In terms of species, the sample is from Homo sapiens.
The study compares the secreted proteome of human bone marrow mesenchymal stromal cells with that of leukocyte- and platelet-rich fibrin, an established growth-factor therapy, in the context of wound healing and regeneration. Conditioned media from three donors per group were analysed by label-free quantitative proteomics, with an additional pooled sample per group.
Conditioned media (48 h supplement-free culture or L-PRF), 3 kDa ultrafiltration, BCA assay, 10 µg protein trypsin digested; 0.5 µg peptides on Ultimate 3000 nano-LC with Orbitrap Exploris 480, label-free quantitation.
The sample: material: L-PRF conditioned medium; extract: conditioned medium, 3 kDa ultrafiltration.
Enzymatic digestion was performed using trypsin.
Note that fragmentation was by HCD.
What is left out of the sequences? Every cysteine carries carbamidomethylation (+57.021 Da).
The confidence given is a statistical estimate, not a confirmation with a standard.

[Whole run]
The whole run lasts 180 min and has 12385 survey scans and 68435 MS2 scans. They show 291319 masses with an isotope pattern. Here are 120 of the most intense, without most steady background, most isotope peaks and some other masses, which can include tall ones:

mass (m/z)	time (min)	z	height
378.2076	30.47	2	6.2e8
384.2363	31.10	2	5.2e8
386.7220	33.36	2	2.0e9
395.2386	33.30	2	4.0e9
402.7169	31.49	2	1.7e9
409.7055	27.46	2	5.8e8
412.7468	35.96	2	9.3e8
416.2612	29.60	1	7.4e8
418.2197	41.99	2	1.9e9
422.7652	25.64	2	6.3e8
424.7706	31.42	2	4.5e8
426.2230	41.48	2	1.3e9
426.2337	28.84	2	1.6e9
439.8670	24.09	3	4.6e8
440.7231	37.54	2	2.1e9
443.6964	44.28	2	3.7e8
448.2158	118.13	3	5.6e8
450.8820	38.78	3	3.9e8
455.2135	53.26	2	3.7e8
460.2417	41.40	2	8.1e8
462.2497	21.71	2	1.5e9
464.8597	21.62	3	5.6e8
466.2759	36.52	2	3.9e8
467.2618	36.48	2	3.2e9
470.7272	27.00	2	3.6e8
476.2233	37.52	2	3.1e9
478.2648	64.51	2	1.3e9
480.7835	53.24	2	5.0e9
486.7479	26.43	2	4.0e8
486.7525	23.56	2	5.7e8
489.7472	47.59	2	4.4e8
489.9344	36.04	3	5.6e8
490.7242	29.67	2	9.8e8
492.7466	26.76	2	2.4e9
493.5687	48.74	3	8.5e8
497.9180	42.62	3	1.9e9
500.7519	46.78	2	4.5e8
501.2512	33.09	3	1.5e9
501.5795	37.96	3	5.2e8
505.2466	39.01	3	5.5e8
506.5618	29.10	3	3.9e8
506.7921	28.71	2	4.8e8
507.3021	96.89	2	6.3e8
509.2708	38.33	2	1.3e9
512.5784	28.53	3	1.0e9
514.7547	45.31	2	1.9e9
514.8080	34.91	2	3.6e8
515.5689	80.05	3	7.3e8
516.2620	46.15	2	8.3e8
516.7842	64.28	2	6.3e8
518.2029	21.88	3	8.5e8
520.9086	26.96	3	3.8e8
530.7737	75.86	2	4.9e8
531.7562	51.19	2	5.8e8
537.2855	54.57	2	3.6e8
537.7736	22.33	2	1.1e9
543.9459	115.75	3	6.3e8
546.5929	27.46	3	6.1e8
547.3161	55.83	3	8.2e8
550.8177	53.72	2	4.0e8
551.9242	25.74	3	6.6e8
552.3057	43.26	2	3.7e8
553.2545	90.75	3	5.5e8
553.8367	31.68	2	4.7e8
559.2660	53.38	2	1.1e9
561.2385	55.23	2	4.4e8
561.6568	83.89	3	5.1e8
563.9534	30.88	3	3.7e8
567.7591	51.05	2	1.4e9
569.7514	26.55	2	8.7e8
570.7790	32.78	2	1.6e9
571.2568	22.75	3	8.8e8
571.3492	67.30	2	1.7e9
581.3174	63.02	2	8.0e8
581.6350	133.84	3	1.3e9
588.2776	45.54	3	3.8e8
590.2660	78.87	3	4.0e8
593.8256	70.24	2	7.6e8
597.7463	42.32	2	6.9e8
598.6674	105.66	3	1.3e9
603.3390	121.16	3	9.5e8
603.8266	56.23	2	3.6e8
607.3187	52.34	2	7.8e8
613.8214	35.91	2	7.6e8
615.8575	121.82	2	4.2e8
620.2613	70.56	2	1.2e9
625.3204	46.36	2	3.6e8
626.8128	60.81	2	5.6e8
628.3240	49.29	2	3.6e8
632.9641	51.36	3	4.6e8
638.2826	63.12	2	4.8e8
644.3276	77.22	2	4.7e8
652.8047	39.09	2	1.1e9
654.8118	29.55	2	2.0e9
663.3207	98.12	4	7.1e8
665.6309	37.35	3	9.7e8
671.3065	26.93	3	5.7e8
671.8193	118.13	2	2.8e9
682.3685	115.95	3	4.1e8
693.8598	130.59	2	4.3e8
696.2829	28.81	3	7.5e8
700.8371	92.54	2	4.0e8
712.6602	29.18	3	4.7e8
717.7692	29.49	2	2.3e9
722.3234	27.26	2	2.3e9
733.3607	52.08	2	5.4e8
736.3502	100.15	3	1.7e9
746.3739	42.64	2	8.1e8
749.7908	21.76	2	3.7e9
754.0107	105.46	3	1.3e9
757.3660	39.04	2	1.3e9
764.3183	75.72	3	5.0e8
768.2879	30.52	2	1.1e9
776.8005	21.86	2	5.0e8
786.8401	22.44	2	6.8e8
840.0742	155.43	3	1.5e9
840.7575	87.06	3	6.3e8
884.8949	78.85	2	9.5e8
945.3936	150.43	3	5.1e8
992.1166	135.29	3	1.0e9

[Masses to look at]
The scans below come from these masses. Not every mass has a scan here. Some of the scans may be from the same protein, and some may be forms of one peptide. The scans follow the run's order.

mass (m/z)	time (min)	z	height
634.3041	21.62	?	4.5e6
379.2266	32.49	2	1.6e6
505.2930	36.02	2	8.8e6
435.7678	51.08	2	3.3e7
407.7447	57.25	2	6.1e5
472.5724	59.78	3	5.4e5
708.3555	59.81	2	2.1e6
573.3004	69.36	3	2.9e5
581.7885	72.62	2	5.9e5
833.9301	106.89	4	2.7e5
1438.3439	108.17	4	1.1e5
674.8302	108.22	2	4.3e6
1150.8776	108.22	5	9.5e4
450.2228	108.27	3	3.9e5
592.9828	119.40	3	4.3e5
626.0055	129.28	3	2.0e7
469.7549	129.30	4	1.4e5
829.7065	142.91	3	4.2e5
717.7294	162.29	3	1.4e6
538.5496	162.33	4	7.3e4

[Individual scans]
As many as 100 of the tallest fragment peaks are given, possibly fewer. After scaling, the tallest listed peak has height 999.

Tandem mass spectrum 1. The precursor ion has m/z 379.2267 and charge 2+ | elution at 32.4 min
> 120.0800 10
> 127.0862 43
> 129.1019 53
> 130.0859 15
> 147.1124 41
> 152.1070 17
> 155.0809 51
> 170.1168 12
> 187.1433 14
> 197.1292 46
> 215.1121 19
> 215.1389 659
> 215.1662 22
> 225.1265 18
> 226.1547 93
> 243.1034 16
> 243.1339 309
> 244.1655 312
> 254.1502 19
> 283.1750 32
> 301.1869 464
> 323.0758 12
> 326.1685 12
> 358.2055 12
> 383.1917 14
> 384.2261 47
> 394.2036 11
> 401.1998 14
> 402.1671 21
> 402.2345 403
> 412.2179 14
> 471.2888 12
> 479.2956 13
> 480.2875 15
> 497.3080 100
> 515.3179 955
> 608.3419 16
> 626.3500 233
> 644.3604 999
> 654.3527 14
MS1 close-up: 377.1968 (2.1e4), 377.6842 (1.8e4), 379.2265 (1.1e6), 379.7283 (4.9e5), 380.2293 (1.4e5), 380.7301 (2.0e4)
Likeliest peptide: LELTGPK, probability 99%
From: Alpha-1B-glycoprotein (A1BG, P04217) (or a close relative)
Labelled peaks: int GP-CO (127.0862) | y1-H2O (129.1019) | y1-NH3 (130.0859) | y1 (147.1124) | int GP (155.0809) | a2 (215.1389) | b2-H2O (225.1265) | y2-H2O (226.1547) | b2 (243.1339) | y2 (244.1655) | y3-H2O (283.1750) | y3 (301.1869) | y4-H2O (384.2261) | int ELTG (401.1998) | y4 (402.2345) | y5-H2O (497.3080) | y5 (515.3179) | y6-H2O (626.3500) | y6 (644.3604)

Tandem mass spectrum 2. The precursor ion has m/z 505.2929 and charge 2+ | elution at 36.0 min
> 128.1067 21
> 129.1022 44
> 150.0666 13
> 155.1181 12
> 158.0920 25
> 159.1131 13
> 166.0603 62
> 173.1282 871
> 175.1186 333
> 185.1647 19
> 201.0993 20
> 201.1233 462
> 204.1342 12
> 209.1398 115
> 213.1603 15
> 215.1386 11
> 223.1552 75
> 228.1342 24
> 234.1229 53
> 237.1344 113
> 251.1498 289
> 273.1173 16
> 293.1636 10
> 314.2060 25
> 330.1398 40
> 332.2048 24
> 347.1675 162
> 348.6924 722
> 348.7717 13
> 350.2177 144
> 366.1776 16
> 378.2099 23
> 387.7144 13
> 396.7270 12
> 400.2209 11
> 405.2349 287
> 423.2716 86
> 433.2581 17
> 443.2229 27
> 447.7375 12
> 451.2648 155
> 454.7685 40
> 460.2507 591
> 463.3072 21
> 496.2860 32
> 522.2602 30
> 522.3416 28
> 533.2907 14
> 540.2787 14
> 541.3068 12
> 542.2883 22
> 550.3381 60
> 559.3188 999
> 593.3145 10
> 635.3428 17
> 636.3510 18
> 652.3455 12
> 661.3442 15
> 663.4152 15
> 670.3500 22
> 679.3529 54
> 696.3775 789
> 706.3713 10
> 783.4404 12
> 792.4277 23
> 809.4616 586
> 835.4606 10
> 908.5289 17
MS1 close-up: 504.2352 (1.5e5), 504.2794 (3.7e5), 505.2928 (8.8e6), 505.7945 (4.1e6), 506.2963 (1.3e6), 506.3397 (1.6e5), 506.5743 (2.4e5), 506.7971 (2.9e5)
Likeliest peptide: TVLHVLGDR, probability 99%
From: Megakaryocyte and platelet inhibitory receptor G6b (MPIG6B, O95866)
Labelled peaks: y1-NH3 (158.0920) | a2 (173.1282) | y1 (175.1186) | int VL-CO (185.1647) | b2 (201.1233) | int HV-CO (209.1398) | int VL (213.1603) | int LH-CO (223.1552) | int HV (237.1344) | int LH (251.1498) | y2-NH3 (273.1173) | b3 (314.2060) | y3-NH3 (330.1398) | y3 (347.1675) | y6^2+ (348.6924) | int VLH (350.2177) | y7^2+ (405.2349) | a4 (423.2716) | b4-H2O (433.2581) | y4-NH3 (443.2229) | b4 (451.2648) | y8^2+ (454.7685) | y4 (460.2507) | precursor-H2O^2+ (496.2860) | a5 (522.3416) | y5-H2O (541.3068) | y5-NH3 (542.2883) | b5 (550.3381) | y5 (559.3188) | b6 (663.4152) | y6-NH3 (679.3529) | y6 (696.3775) | y7-NH3 (792.4277) | y7 (809.4616) | b8 (835.4606) | y8 (908.5289)

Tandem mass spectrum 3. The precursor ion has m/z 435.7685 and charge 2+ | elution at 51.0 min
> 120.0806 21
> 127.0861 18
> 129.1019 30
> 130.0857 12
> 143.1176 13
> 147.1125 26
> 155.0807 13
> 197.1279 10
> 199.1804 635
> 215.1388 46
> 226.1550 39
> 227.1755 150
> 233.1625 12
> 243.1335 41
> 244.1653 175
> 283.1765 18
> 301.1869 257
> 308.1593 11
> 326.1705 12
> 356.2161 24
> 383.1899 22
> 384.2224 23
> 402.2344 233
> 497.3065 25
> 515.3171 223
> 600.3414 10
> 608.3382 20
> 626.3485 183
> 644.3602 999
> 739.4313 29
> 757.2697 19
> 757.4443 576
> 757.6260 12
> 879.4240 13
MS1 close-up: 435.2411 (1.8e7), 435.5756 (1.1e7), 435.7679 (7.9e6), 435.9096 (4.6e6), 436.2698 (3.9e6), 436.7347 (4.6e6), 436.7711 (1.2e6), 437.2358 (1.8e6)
Compared with scan 1, the neutral mass is about 113.08 Da heavier. The peaks in common include scan 1's y1, y2, y3, y4, y5 and y6. Shifted by that mass: that scan's b2 to 356.2161 (b3 here).
Likeliest peptide: LLELTGPK, probability 99%
From: Alpha-1B-glycoprotein (A1BG, P04217)
Labelled peaks: int GP-CO (127.0861) | y1-H2O (129.1019) | y1-NH3 (130.0857) | y1 (147.1125) | int GP (155.0807) | int LT-H2O (197.1279) | a2 (199.1804) | int LT (215.1388) | y2-H2O (226.1550) | b2 (227.1755) | int LE (243.1335) | y2 (244.1653) | y3-H2O (283.1765) | y3 (301.1869) | b3 (356.2161) | y4-H2O (384.2224) | y4 (402.2344) | y5-H2O (497.3065) | y5 (515.3171) | y6-H2O (626.3485) | y6 (644.3602) | y7-H2O (739.4313) | y7 (757.4443)

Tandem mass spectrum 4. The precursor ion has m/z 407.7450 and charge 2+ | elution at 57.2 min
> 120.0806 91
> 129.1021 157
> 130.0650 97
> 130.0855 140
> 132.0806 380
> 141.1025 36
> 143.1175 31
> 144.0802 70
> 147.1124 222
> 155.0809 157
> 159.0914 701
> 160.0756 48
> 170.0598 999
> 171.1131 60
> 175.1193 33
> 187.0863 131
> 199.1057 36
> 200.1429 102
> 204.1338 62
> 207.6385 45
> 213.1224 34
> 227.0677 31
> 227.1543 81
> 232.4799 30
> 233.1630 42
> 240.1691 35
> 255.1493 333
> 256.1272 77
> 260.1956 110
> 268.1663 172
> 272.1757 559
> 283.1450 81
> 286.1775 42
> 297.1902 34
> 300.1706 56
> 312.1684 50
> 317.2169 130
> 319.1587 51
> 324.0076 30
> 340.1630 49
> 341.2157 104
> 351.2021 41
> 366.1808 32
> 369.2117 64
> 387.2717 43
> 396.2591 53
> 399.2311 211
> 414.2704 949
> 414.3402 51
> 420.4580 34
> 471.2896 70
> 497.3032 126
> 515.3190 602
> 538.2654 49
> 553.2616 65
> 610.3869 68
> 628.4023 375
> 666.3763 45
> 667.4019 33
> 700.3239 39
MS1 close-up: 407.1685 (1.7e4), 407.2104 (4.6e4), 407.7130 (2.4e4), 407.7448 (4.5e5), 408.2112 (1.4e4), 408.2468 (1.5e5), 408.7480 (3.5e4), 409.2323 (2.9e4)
Likeliest peptide: WITPGLK, probability 99%
From: Alpha-1B-glycoprotein (A1BG, P04217)
Labelled peaks: y1-H2O (129.1021) | y1-NH3 (130.0855) | int GL-CO (143.1175) | y1 (147.1124) | int PG (155.0809) | imm(W) (159.0914) | int GL (171.1131) | int TP (199.1057) | y4^2+ (207.6385) | int TPG (256.1272) | y2 (260.1956) | int PGL (268.1663) | a2 (272.1757) | b2 (300.1706) | y3 (317.2169) | int ITPG (369.2117) | y4-H2O (396.2591) | precursor-NH3^2+ (399.2311) | y4 (414.2704) | y5-H2O (497.3032) | y5 (515.3190) | y6-H2O (610.3869) | y6 (628.4023)

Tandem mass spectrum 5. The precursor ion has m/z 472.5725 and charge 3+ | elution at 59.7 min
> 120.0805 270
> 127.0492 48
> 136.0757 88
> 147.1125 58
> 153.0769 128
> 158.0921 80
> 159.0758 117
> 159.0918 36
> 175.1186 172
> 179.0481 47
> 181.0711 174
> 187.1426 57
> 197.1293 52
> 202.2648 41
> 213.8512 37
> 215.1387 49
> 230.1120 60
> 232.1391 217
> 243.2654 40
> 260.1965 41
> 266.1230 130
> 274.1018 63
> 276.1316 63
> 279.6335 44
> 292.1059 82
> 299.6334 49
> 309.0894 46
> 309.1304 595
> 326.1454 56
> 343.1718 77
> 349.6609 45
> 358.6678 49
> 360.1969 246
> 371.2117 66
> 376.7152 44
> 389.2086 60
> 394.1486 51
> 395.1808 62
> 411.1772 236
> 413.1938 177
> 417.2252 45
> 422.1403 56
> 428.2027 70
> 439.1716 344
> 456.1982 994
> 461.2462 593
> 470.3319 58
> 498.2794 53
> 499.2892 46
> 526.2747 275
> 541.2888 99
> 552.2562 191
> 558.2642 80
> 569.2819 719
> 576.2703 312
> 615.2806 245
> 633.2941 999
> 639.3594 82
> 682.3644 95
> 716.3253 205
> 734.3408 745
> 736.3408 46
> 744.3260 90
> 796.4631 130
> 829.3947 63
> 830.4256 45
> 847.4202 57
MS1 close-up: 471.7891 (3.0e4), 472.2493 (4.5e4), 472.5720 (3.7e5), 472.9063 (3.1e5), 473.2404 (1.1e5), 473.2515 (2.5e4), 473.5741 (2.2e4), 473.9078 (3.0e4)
Likeliest peptide: [Carbamyl]-HQFLLTGDTQGR, probability 90%
From: Alpha-1B-glycoprotein (A1BG, P04217)
Labelled peaks: imm(F) (120.0805) | a1 (153.0769) | y1-NH3 (158.0921) | int TG (159.0758) | y1 (175.1186) | b1 (181.0711) | int LT-CO (187.1426) | int LT-H2O (197.1293) | int LT (215.1387) | int TQ (230.1120) | y2 (232.1391) | int TGD (274.1018) | int QF (276.1316) | y5-H2O^2+ (279.6335) | b2-NH3 (292.1059) | b2 (309.1304) | y3-NH3 (343.1718) | y7-H2O^2+ (358.6678) | y3 (360.1969) | a3 (428.2027) | b3-NH3 (439.1716) | b3 (456.1982) | y4 (461.2462) | a4 (541.2888) | b4-NH3 (552.2562) | y5-H2O (558.2642) | b4 (569.2819) | y5 (576.2703) | y6-H2O (615.2806) | y6 (633.2941) | b5 (682.3644) | y7-H2O (716.3253) | y7 (734.3408) | y8 (847.4202)

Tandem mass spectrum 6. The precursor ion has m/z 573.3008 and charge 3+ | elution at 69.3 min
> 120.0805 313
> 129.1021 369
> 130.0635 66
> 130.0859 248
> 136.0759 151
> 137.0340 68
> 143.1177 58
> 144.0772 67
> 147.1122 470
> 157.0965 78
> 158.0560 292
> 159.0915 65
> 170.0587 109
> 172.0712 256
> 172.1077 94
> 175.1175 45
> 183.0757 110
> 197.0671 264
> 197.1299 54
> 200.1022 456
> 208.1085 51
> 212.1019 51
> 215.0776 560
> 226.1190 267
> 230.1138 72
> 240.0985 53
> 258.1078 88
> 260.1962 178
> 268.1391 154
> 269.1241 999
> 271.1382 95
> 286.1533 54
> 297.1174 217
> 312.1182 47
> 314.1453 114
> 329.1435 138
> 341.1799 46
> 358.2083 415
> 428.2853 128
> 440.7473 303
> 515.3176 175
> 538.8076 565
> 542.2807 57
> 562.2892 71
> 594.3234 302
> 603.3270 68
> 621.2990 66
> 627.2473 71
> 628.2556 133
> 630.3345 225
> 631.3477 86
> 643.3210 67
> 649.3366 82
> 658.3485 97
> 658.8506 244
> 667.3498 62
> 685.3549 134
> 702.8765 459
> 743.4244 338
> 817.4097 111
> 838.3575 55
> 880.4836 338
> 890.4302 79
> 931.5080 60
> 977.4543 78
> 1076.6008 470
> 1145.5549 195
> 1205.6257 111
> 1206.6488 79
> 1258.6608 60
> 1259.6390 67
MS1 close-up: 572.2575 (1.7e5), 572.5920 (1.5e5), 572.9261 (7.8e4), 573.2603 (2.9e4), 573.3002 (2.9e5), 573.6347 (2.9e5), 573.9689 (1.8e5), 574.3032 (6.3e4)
Likeliest peptide: [Carbamyl]-NGVAQEPVHLDSPAIK, probability 85%
From: Alpha-1B-glycoprotein (A1BG, P04217)
Labelled peaks: y1-H2O (129.1021) | a1 (130.0635) | y1-NH3 (130.0859) | y1 (147.1122) | int GV (157.0965) | b1 (158.0560) | int AQ-CO (172.1077) | b2-H2O (197.0671) | int PV (197.1299) | int AQ (200.1022) | b2 (215.0776) | int QE-CO (230.1138) | int QE-H2O (240.0985) | int QE (258.1078) | y2 (260.1962) | a3 (286.1533) | b3-NH3 (297.1174) | b3 (314.1453) | int AQE (329.1435) | y4 (428.2853) | y8^2+ (440.7473) | y5 (515.3176) | y10^2+ (538.8076) | y11-H2O^2+ (594.3234) | y11^2+ (603.3270) | y12-H2O^2+ (658.3485) | y12-NH3^2+ (658.8506) | y12^2+ (667.3498) | y13^2+ (702.8765) | y7 (743.4244) | y8 (880.4836) | y10 (1076.6008)

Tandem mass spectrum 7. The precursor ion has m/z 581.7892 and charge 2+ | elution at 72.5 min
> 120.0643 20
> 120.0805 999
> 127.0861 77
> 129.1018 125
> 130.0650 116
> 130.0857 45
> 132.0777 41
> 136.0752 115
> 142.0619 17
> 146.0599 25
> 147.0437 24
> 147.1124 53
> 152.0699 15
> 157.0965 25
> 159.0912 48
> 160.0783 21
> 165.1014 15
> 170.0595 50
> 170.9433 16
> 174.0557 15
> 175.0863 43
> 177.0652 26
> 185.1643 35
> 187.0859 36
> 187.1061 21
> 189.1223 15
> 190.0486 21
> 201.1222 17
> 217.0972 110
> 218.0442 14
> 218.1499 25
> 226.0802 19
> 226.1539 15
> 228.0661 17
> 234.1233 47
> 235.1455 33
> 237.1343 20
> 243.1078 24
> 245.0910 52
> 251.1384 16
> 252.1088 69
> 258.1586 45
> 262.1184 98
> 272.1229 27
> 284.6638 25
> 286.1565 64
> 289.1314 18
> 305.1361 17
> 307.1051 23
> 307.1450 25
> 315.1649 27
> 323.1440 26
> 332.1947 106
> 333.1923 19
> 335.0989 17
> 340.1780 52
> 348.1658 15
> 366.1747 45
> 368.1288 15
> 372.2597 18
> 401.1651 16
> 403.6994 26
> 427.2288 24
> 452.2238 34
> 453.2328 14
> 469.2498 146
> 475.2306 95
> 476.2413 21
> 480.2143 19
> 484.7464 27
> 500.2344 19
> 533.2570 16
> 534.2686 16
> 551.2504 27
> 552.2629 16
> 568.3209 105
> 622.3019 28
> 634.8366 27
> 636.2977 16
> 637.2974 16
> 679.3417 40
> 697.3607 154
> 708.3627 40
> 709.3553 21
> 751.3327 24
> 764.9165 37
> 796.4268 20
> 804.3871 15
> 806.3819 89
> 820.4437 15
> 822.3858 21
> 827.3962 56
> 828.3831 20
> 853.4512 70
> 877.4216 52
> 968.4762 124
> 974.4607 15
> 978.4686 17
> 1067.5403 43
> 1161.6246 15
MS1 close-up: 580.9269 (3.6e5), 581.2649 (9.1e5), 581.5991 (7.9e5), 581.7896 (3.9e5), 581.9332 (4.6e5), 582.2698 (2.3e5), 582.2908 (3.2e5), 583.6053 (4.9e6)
Likeliest peptide: VWAPSFPACK, probability 75%
From: Megakaryocyte and platelet inhibitory receptor G6b (MPIG6B, O95866), if the peptide is right
Labelled peaks: imm(F) (120.0805) | y1-H2O (129.1018) | y1-NH3 (130.0857) | y1 (147.1124) | imm(W) (159.0912) | a2 (258.1586) | b2 (286.1565) | y2-H2O (289.1314) | y2 (307.1450) | y7^2+ (403.6994) | y4 (475.2306) | y5 (622.3019) | y7 (806.3819) | y8 (877.4216)

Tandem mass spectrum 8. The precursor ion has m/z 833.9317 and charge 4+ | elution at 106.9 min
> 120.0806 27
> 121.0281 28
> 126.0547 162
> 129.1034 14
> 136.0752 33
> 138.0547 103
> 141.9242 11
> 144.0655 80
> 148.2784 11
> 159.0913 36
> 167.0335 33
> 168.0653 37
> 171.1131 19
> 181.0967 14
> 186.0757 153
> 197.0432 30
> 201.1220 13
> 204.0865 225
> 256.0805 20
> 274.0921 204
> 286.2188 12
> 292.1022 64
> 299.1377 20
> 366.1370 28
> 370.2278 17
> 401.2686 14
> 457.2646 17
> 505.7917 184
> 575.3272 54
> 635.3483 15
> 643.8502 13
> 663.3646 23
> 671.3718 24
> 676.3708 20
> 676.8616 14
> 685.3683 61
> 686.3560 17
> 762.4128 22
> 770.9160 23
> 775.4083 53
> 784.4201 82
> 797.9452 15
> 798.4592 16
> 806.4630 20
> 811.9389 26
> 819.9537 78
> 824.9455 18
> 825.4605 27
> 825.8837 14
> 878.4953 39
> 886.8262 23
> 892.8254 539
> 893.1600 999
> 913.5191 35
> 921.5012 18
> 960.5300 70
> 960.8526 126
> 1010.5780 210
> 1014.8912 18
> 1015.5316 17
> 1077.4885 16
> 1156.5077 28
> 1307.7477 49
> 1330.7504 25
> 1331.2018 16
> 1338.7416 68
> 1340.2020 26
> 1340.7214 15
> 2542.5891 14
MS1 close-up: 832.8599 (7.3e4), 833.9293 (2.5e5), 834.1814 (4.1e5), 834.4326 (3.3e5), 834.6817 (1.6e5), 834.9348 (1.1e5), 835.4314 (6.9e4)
Likeliest peptide: unknown

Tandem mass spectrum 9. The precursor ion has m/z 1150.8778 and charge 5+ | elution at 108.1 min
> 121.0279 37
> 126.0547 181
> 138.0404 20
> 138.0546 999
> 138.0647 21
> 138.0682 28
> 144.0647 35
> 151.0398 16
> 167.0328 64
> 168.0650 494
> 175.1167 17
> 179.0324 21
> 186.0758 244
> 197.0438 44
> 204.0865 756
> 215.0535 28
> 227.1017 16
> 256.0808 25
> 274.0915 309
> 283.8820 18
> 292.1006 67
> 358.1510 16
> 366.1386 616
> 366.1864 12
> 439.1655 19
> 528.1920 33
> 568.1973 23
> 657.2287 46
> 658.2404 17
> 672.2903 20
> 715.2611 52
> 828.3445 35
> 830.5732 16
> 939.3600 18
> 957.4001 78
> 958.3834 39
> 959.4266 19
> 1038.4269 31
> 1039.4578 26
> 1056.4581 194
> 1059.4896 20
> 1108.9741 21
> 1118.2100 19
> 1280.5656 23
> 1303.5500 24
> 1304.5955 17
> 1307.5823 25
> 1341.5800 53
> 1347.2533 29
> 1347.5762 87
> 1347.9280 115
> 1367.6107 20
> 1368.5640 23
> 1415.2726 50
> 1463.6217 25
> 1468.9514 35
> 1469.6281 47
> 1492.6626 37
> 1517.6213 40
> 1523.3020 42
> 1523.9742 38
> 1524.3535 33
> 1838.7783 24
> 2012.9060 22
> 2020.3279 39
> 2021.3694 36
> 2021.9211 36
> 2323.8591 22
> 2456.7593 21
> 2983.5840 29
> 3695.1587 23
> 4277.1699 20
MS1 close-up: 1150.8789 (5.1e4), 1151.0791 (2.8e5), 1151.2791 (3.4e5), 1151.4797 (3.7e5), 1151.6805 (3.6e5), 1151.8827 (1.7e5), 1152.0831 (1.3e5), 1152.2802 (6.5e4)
Likeliest peptide: EGDHEFLEVPEAQEDVEATFPVHQPGN[Glycan:HexNAc4Hex5NeuAc1]YSCSYR, probability 90%
From: Alpha-1B-glycoprotein (A1BG, P04217)
Labelled peaks: HexNAc fragment (138.0546) | HexNAc fragment (144.0647) | HexNAc-2H2O (168.0650) | y1 (175.1167) | HexNAc-H2O (186.0758) | HexNAc (204.0865) | int PE (227.1017) | NeuAc-H2O (274.0915) | NeuAc (292.1006) | HexHexNAc (366.1386) | b4 (439.1655) | Hex2HexNAc (528.1920) | b5 (568.1973) | HexHexNAcNeuAc (657.2287) | y5 (672.2903) | b6 (715.2611) | b7 (828.3445) | b8 (957.4001) | b9 (1056.4581) | Y1^3+ (1347.2533) | Y1^3+ 13C (1347.5762) | b24^2+ (1367.6107) | y11 (1368.5640) | b13-H2O (1463.6217) | Y3^3+ (1468.9514) | b27-H2O^2+ (1492.6626) | y17 (2012.9060)

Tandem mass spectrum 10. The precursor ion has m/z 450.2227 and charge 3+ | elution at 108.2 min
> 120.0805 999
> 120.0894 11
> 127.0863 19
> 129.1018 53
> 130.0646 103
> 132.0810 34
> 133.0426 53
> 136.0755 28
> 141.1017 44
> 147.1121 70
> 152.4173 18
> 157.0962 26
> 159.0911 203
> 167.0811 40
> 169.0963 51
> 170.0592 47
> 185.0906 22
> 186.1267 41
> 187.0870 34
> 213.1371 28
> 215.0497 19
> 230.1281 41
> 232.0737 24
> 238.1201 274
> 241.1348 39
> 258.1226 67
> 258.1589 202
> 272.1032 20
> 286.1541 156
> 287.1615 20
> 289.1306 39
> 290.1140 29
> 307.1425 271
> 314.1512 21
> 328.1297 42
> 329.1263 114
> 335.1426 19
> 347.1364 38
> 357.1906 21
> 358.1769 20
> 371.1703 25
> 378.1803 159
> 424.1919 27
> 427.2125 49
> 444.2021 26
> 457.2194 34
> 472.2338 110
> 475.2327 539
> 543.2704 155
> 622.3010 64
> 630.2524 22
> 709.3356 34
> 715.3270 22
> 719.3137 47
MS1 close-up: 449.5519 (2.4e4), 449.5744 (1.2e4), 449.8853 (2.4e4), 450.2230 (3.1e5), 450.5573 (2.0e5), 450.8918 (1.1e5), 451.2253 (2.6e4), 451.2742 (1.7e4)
Likeliest peptide: WVWAPSFPACK, probability 99%
From: Megakaryocyte and platelet inhibitory receptor G6b (MPIG6B, O95866)
Labelled peaks: imm(F) (120.0805) | y1-H2O (129.1018) | imm(C(cam)) (133.0426) | int AP-CO (141.1017) | y1 (147.1121) | int PS-CO (157.0962) | imm(W) (159.0911) | int PS-H2O (167.0811) | int AP (169.0963) | int PS (185.0906) | int WA-CO (230.1281) | int AC (232.0737) | y4^2+ (238.1201) | int WA (258.1226) | a2 (258.1589) | b2 (286.1541) | y2-H2O (289.1306) | y2-NH3 (290.1140) | y2 (307.1425) | int PAC (329.1263) | int VWA (357.1906) | y3 (378.1803) | y4-H2O (457.2194) | b3 (472.2338) | y4 (475.2327) | b4 (543.2704) | y5 (622.3010) | y6 (709.3356)

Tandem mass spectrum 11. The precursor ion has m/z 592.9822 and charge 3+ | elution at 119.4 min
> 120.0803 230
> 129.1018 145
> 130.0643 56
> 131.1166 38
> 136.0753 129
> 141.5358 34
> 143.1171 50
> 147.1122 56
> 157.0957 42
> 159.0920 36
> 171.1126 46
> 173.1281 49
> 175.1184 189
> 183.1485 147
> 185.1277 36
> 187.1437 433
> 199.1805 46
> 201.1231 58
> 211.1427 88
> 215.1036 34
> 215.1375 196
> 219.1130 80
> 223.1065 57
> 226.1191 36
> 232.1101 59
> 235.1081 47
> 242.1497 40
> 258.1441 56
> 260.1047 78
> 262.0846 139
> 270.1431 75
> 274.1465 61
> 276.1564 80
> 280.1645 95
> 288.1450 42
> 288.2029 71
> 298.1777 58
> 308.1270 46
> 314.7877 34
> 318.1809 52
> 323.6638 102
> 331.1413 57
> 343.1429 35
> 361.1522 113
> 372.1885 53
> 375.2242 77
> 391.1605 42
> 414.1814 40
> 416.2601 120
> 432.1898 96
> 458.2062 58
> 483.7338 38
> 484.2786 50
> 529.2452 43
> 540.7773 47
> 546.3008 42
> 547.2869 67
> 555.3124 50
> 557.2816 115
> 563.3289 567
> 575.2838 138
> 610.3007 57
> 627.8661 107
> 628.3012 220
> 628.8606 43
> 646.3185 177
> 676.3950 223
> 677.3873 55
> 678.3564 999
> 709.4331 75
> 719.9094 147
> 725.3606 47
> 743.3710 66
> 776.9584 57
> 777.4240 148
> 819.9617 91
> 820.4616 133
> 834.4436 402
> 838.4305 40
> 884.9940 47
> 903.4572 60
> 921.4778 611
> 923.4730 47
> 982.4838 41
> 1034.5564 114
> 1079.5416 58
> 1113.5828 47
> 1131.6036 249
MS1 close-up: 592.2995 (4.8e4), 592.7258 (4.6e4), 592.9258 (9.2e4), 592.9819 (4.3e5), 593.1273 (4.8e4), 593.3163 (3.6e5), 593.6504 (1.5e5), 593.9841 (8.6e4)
Likeliest peptide: TLTCVAPLSGVDFQLR, probability 99%
From: Alpha-1B-glycoprotein (A1BG, P04217)
Labelled peaks: imm(F) (120.0803) | int GV-CO (129.1018) | int VA-CO (143.1171) | int GV (157.0957) | int VA (171.1126) | int LS-CO (173.1281) | y1 (175.1184) | int PL-CO (183.1485) | a2 (187.1437) | int LS (201.1231) | int PL (211.1427) | int VD (215.1036) | b2 (215.1375) | int CV-CO (232.1101) | int QL (242.1497) | int LSG (258.1441) | int CV (260.1047) | int TC (262.0846) | y2 (288.2029) | b3-H2O (298.1777) | int CVA (331.1413) | int TCV-H2O (343.1429) | int TCV (361.1522) | int DFQ (391.1605) | y3 (416.2601) | int TCVA (432.1898) | b4-H2O (458.2062) | y4-NH3 (546.3008) | a5 (547.2869) | b5-H2O (557.2816) | y4 (563.3289) | b5 (575.2838) | b6-H2O (628.3012) | b6 (646.3185) | y5 (678.3564) | b7-H2O (725.3606) | b7 (743.3710) | y6 (777.4240) | y7 (834.4436) | y15^2+ (838.4305) | y8-H2O (903.4572) | y8 (921.4778) | b10-H2O (982.4838) | y9 (1034.5564) | y10 (1131.6036)

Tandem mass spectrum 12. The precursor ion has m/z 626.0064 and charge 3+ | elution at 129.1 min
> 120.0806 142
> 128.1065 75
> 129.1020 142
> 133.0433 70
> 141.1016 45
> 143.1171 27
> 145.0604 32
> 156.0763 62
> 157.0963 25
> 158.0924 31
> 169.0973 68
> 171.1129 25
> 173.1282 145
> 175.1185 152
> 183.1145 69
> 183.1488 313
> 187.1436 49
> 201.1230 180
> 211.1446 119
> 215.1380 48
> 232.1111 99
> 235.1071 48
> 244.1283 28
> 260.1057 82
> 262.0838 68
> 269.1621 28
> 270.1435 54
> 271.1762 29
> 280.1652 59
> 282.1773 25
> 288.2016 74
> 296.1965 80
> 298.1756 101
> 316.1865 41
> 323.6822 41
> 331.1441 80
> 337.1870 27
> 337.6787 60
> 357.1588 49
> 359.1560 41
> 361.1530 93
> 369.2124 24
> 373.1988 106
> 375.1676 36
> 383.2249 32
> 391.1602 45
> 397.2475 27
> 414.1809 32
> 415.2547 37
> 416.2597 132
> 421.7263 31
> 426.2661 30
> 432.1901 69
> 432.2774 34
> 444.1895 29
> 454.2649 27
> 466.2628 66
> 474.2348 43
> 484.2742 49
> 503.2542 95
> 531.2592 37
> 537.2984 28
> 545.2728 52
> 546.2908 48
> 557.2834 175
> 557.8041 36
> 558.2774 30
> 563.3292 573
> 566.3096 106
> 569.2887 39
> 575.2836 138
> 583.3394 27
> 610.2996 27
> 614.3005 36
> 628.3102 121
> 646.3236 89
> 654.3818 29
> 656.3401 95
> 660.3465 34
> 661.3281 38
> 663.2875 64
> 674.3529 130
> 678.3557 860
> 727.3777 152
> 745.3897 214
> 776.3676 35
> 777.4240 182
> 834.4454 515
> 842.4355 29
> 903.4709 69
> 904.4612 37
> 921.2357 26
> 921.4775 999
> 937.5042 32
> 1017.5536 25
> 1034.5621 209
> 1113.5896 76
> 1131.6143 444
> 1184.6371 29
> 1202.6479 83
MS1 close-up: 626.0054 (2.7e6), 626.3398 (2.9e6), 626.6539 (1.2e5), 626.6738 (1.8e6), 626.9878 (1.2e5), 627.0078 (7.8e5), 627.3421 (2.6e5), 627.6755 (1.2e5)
Compared with scan 11, the neutral mass is about 99.07 Da heavier. Recurring here: that scan's y3, y4, y5, y6, y7, y8, y9 and y10. Shifted by that mass: scan 11's b5 to 674.3529 (b6 here), b6 to 745.3897 (b7 here), b7 to 842.4355 (b8 here).
Likeliest peptide: VTLTCVAPLSGVDFQLR, probability 99%
From: Alpha-1B-glycoprotein (A1BG, P04217)
Labelled peaks: imm(F) (120.0806) | int GV-CO (129.1020) | imm(C(cam)) (133.0433) | int AP-CO (141.1016) | int VA-CO (143.1171) | int SG (145.0604) | int GV (157.0963) | y1-NH3 (158.0924) | int AP (169.0973) | int VA (171.1129) | a2 (173.1282) | y1 (175.1185) | b2-H2O (183.1145) | int PL-CO (183.1488) | int TL-CO (187.1436) | b2 (201.1230) | int PL (211.1446) | int TL (215.1380) | int CV-CO (232.1111) | int SGV (244.1283) | int CV (260.1057) | int TC (262.0838) | y2-NH3 (271.1762) | int PLS-H2O (280.1652) | y2 (288.2016) | b3-H2O (296.1965) | int PLS (298.1756) | int TLT (316.1865) | int CVA (331.1441) | int LTC-H2O (357.1588) | int SGVD (359.1560) | int TCV (361.1530) | int APLS (369.2124) | int LTC (375.1676) | int DFQ (391.1602) | b4-H2O (397.2475) | b4 (415.2547) | y3 (416.2597) | int TCVA (432.1901) | int PLSGV (454.2649) | int LTCV (474.2348) | y4 (563.3292) | y10^2+ (566.3096) | int PLSGVD (569.2887) | b5 (575.2836) | b6-H2O (656.3401) | y5-H2O (660.3465) | y5-NH3 (661.3281) | b6 (674.3529) | y5 (678.3557) | b7-H2O (727.3777) | b7 (745.3897) | y6 (777.4240) | y7 (834.4454) | b8 (842.4355) | y8-H2O (903.4709) | y8 (921.4775) | y9 (1034.5621) | y10 (1131.6143) | y11-H2O (1184.6371) | y11 (1202.6479)

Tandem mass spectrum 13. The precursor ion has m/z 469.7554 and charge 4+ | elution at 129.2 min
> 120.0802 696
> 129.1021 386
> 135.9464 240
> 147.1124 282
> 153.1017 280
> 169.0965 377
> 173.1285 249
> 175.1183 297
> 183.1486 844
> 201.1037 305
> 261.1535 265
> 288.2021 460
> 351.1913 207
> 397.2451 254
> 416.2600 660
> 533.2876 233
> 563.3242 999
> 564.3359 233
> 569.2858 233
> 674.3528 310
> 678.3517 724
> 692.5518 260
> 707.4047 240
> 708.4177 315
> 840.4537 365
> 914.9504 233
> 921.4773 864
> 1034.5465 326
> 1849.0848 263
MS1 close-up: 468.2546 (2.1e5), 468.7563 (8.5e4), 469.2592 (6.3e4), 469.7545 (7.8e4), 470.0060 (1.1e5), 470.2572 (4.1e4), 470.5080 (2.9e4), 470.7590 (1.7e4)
The same neutral mass as scan 12, in a different charge state and at about the same time. Shared peaks include scan 12's b6, y1, y2, y3, y4, y5, y8 and y9.
Likeliest peptide: VTLTCVAPLSGVDFQLR, probability 99%
From: Alpha-1B-glycoprotein (A1BG, P04217)
Labelled peaks: imm(F) (120.0802) | int AP (169.0965) | a2 (173.1285) | y1 (175.1183) | y2 (288.2021) | b4-H2O (397.2451) | y3 (416.2600) | y4 (563.3242) | b6 (674.3528) | y5 (678.3517) | y8 (921.4773) | y9 (1034.5465)

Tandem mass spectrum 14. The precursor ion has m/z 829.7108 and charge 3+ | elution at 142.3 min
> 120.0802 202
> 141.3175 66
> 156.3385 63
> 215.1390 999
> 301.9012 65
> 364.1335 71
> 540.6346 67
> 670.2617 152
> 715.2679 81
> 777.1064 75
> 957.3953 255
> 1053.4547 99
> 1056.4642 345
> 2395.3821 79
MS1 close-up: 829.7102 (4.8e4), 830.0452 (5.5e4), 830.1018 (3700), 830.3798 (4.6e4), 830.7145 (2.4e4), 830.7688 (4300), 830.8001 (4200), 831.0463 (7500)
Likeliest peptide: EGDHEFLEVPEAQEDVEATFPV, probability 60%
From: Alpha-1B-glycoprotein (A1BG, P04217), if the peptide is right
Labelled peaks: imm(F) (120.0802) | y2 (215.1390) | b6 (715.2679) | b8 (957.3953) | b9 (1056.4642)

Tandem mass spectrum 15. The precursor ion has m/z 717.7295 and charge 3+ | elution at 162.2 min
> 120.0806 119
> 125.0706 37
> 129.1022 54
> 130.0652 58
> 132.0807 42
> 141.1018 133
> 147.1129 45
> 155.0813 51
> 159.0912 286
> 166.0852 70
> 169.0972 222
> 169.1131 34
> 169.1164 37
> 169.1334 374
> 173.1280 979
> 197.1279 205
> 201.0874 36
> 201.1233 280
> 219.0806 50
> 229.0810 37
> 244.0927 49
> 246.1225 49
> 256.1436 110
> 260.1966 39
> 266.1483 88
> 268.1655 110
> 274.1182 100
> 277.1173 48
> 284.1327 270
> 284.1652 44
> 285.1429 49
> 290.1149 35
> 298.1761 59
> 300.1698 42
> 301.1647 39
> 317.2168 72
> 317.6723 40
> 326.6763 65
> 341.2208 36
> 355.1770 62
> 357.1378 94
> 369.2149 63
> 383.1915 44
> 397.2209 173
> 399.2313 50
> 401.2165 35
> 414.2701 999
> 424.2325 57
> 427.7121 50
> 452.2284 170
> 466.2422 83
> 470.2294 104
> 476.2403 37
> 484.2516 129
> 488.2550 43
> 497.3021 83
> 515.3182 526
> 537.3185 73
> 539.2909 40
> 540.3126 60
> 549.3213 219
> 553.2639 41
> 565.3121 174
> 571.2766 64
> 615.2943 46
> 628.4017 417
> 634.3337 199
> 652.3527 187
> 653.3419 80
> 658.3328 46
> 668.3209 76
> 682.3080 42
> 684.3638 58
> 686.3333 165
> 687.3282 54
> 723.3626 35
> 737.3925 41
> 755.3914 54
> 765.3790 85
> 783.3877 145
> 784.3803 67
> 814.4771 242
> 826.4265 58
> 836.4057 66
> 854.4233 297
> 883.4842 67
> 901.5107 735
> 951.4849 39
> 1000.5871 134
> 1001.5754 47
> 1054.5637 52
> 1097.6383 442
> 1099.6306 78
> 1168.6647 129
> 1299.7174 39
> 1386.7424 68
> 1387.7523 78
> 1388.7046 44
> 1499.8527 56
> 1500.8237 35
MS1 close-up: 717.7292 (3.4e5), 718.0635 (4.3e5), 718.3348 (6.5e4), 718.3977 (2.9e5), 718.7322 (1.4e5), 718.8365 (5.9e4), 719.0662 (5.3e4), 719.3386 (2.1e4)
Against scan 4, the neutral mass is about 1336.69 Da heavier. Recurring here: that scan's y1, y2, y3, y4, y5 and y6.
Likeliest peptide: SLPAPWLSMAPVSWITPGLK, probability 99%
From: Alpha-1B-glycoprotein (A1BG, P04217)
Labelled peaks: y1-H2O (129.1022) | int PA-CO (141.1018) | y1 (147.1129) | int PG (155.0813) | imm(W) (159.0912) | int PA (169.0972) | int PV-CO (169.1334) | a2 (173.1280) | int PV (197.1279) | b2 (201.1233) | int SM (219.0806) | int SW-CO (246.1225) | y2 (260.1966) | int PAP (266.1483) | int APV (268.1655) | int SW (274.1182) | int SMA (290.1149) | b3 (298.1761) | int WL (300.1698) | y3 (317.2168) | a4 (341.2208) | int APW (355.1770) | b4 (369.2149) | int PWL (397.2209) | y7-NH3^2+ (399.2313) | int WIT (401.2165) | y4 (414.2701) | int PAPW (452.2284) | int PWLS (484.2516) | y5-H2O (497.3021) | y5 (515.3182) | y10-H2O^2+ (540.3126) | y10^2+ (549.3213) | int PAPWL (565.3121) | int PWLSM (615.2943) | y6 (628.4017) | b6-H2O (634.3337) | b6 (652.3527) | int PWLSMA (686.3333) | y7 (814.4771) | y16-NH3^2+ (883.4842) | y8 (901.5107) | y9 (1000.5871) | y10 (1097.6383) | y11 (1168.6647) | y12 (1299.7174) | y13 (1386.7424) | y13 13C (1387.7523) | y14 (1499.8527)

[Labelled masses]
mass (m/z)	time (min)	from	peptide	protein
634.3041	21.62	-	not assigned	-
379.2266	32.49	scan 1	LELTGPK	A1BG (or a close relative)
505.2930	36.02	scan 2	TVLHVLGDR	MPIG6B
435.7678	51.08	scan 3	LLELTGPK	A1BG
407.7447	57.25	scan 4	WITPGLK	A1BG
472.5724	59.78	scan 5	[Carbamyl]-HQFLLTGDTQGR	A1BG
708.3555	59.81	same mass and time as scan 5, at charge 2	[Carbamyl]-HQFLLTGDTQGR	A1BG
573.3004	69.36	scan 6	[Carbamyl]-NGVAQEPVHLDSPAIK	A1BG
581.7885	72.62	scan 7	VWAPSFPACK (uncertain)	MPIG6B, if the peptide is right
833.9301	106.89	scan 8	not assigned	-
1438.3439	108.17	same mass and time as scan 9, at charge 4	EGDHEFLEVPEAQEDVEATFPVHQPGN[Glycan:HexNAc4Hex5NeuAc1]YSCSYR	A1BG
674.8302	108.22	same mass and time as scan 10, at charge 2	WVWAPSFPACK	MPIG6B
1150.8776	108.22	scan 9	EGDHEFLEVPEAQEDVEATFPVHQPGN[Glycan:HexNAc4Hex5NeuAc1]YSCSYR	A1BG
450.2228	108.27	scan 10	WVWAPSFPACK	MPIG6B
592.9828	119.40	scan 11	TLTCVAPLSGVDFQLR	A1BG
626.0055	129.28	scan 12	VTLTCVAPLSGVDFQLR	A1BG
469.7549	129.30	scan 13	VTLTCVAPLSGVDFQLR	A1BG
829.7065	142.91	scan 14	EGDHEFLEVPEAQEDVEATFPV (uncertain)	A1BG, if the peptide is right
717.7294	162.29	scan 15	SLPAPWLSMAPVSWITPGLK	A1BG
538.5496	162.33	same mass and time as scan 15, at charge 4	SLPAPWLSMAPVSWITPGLK	A1BG

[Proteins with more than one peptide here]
- Scans 1, 3, 4, 5, 6, 9, 11, 12, 13 and 15: 9 peptides of Alpha-1B-glycoprotein (A1BG, P04217). These scans cover residues 63-90, 107-134, 153-185 and 228-244 of its 495 residues. 1 of the peptides could also come from a close relative. Scan 14 may belong here too.
- Scans 2 and 10: 2 peptides of Megakaryocyte and platelet inhibitory receptor G6b (MPIG6B, O95866). These scans cover residues 44-54 and 118-126 of its 241 residues. Scan 7 may belong here too.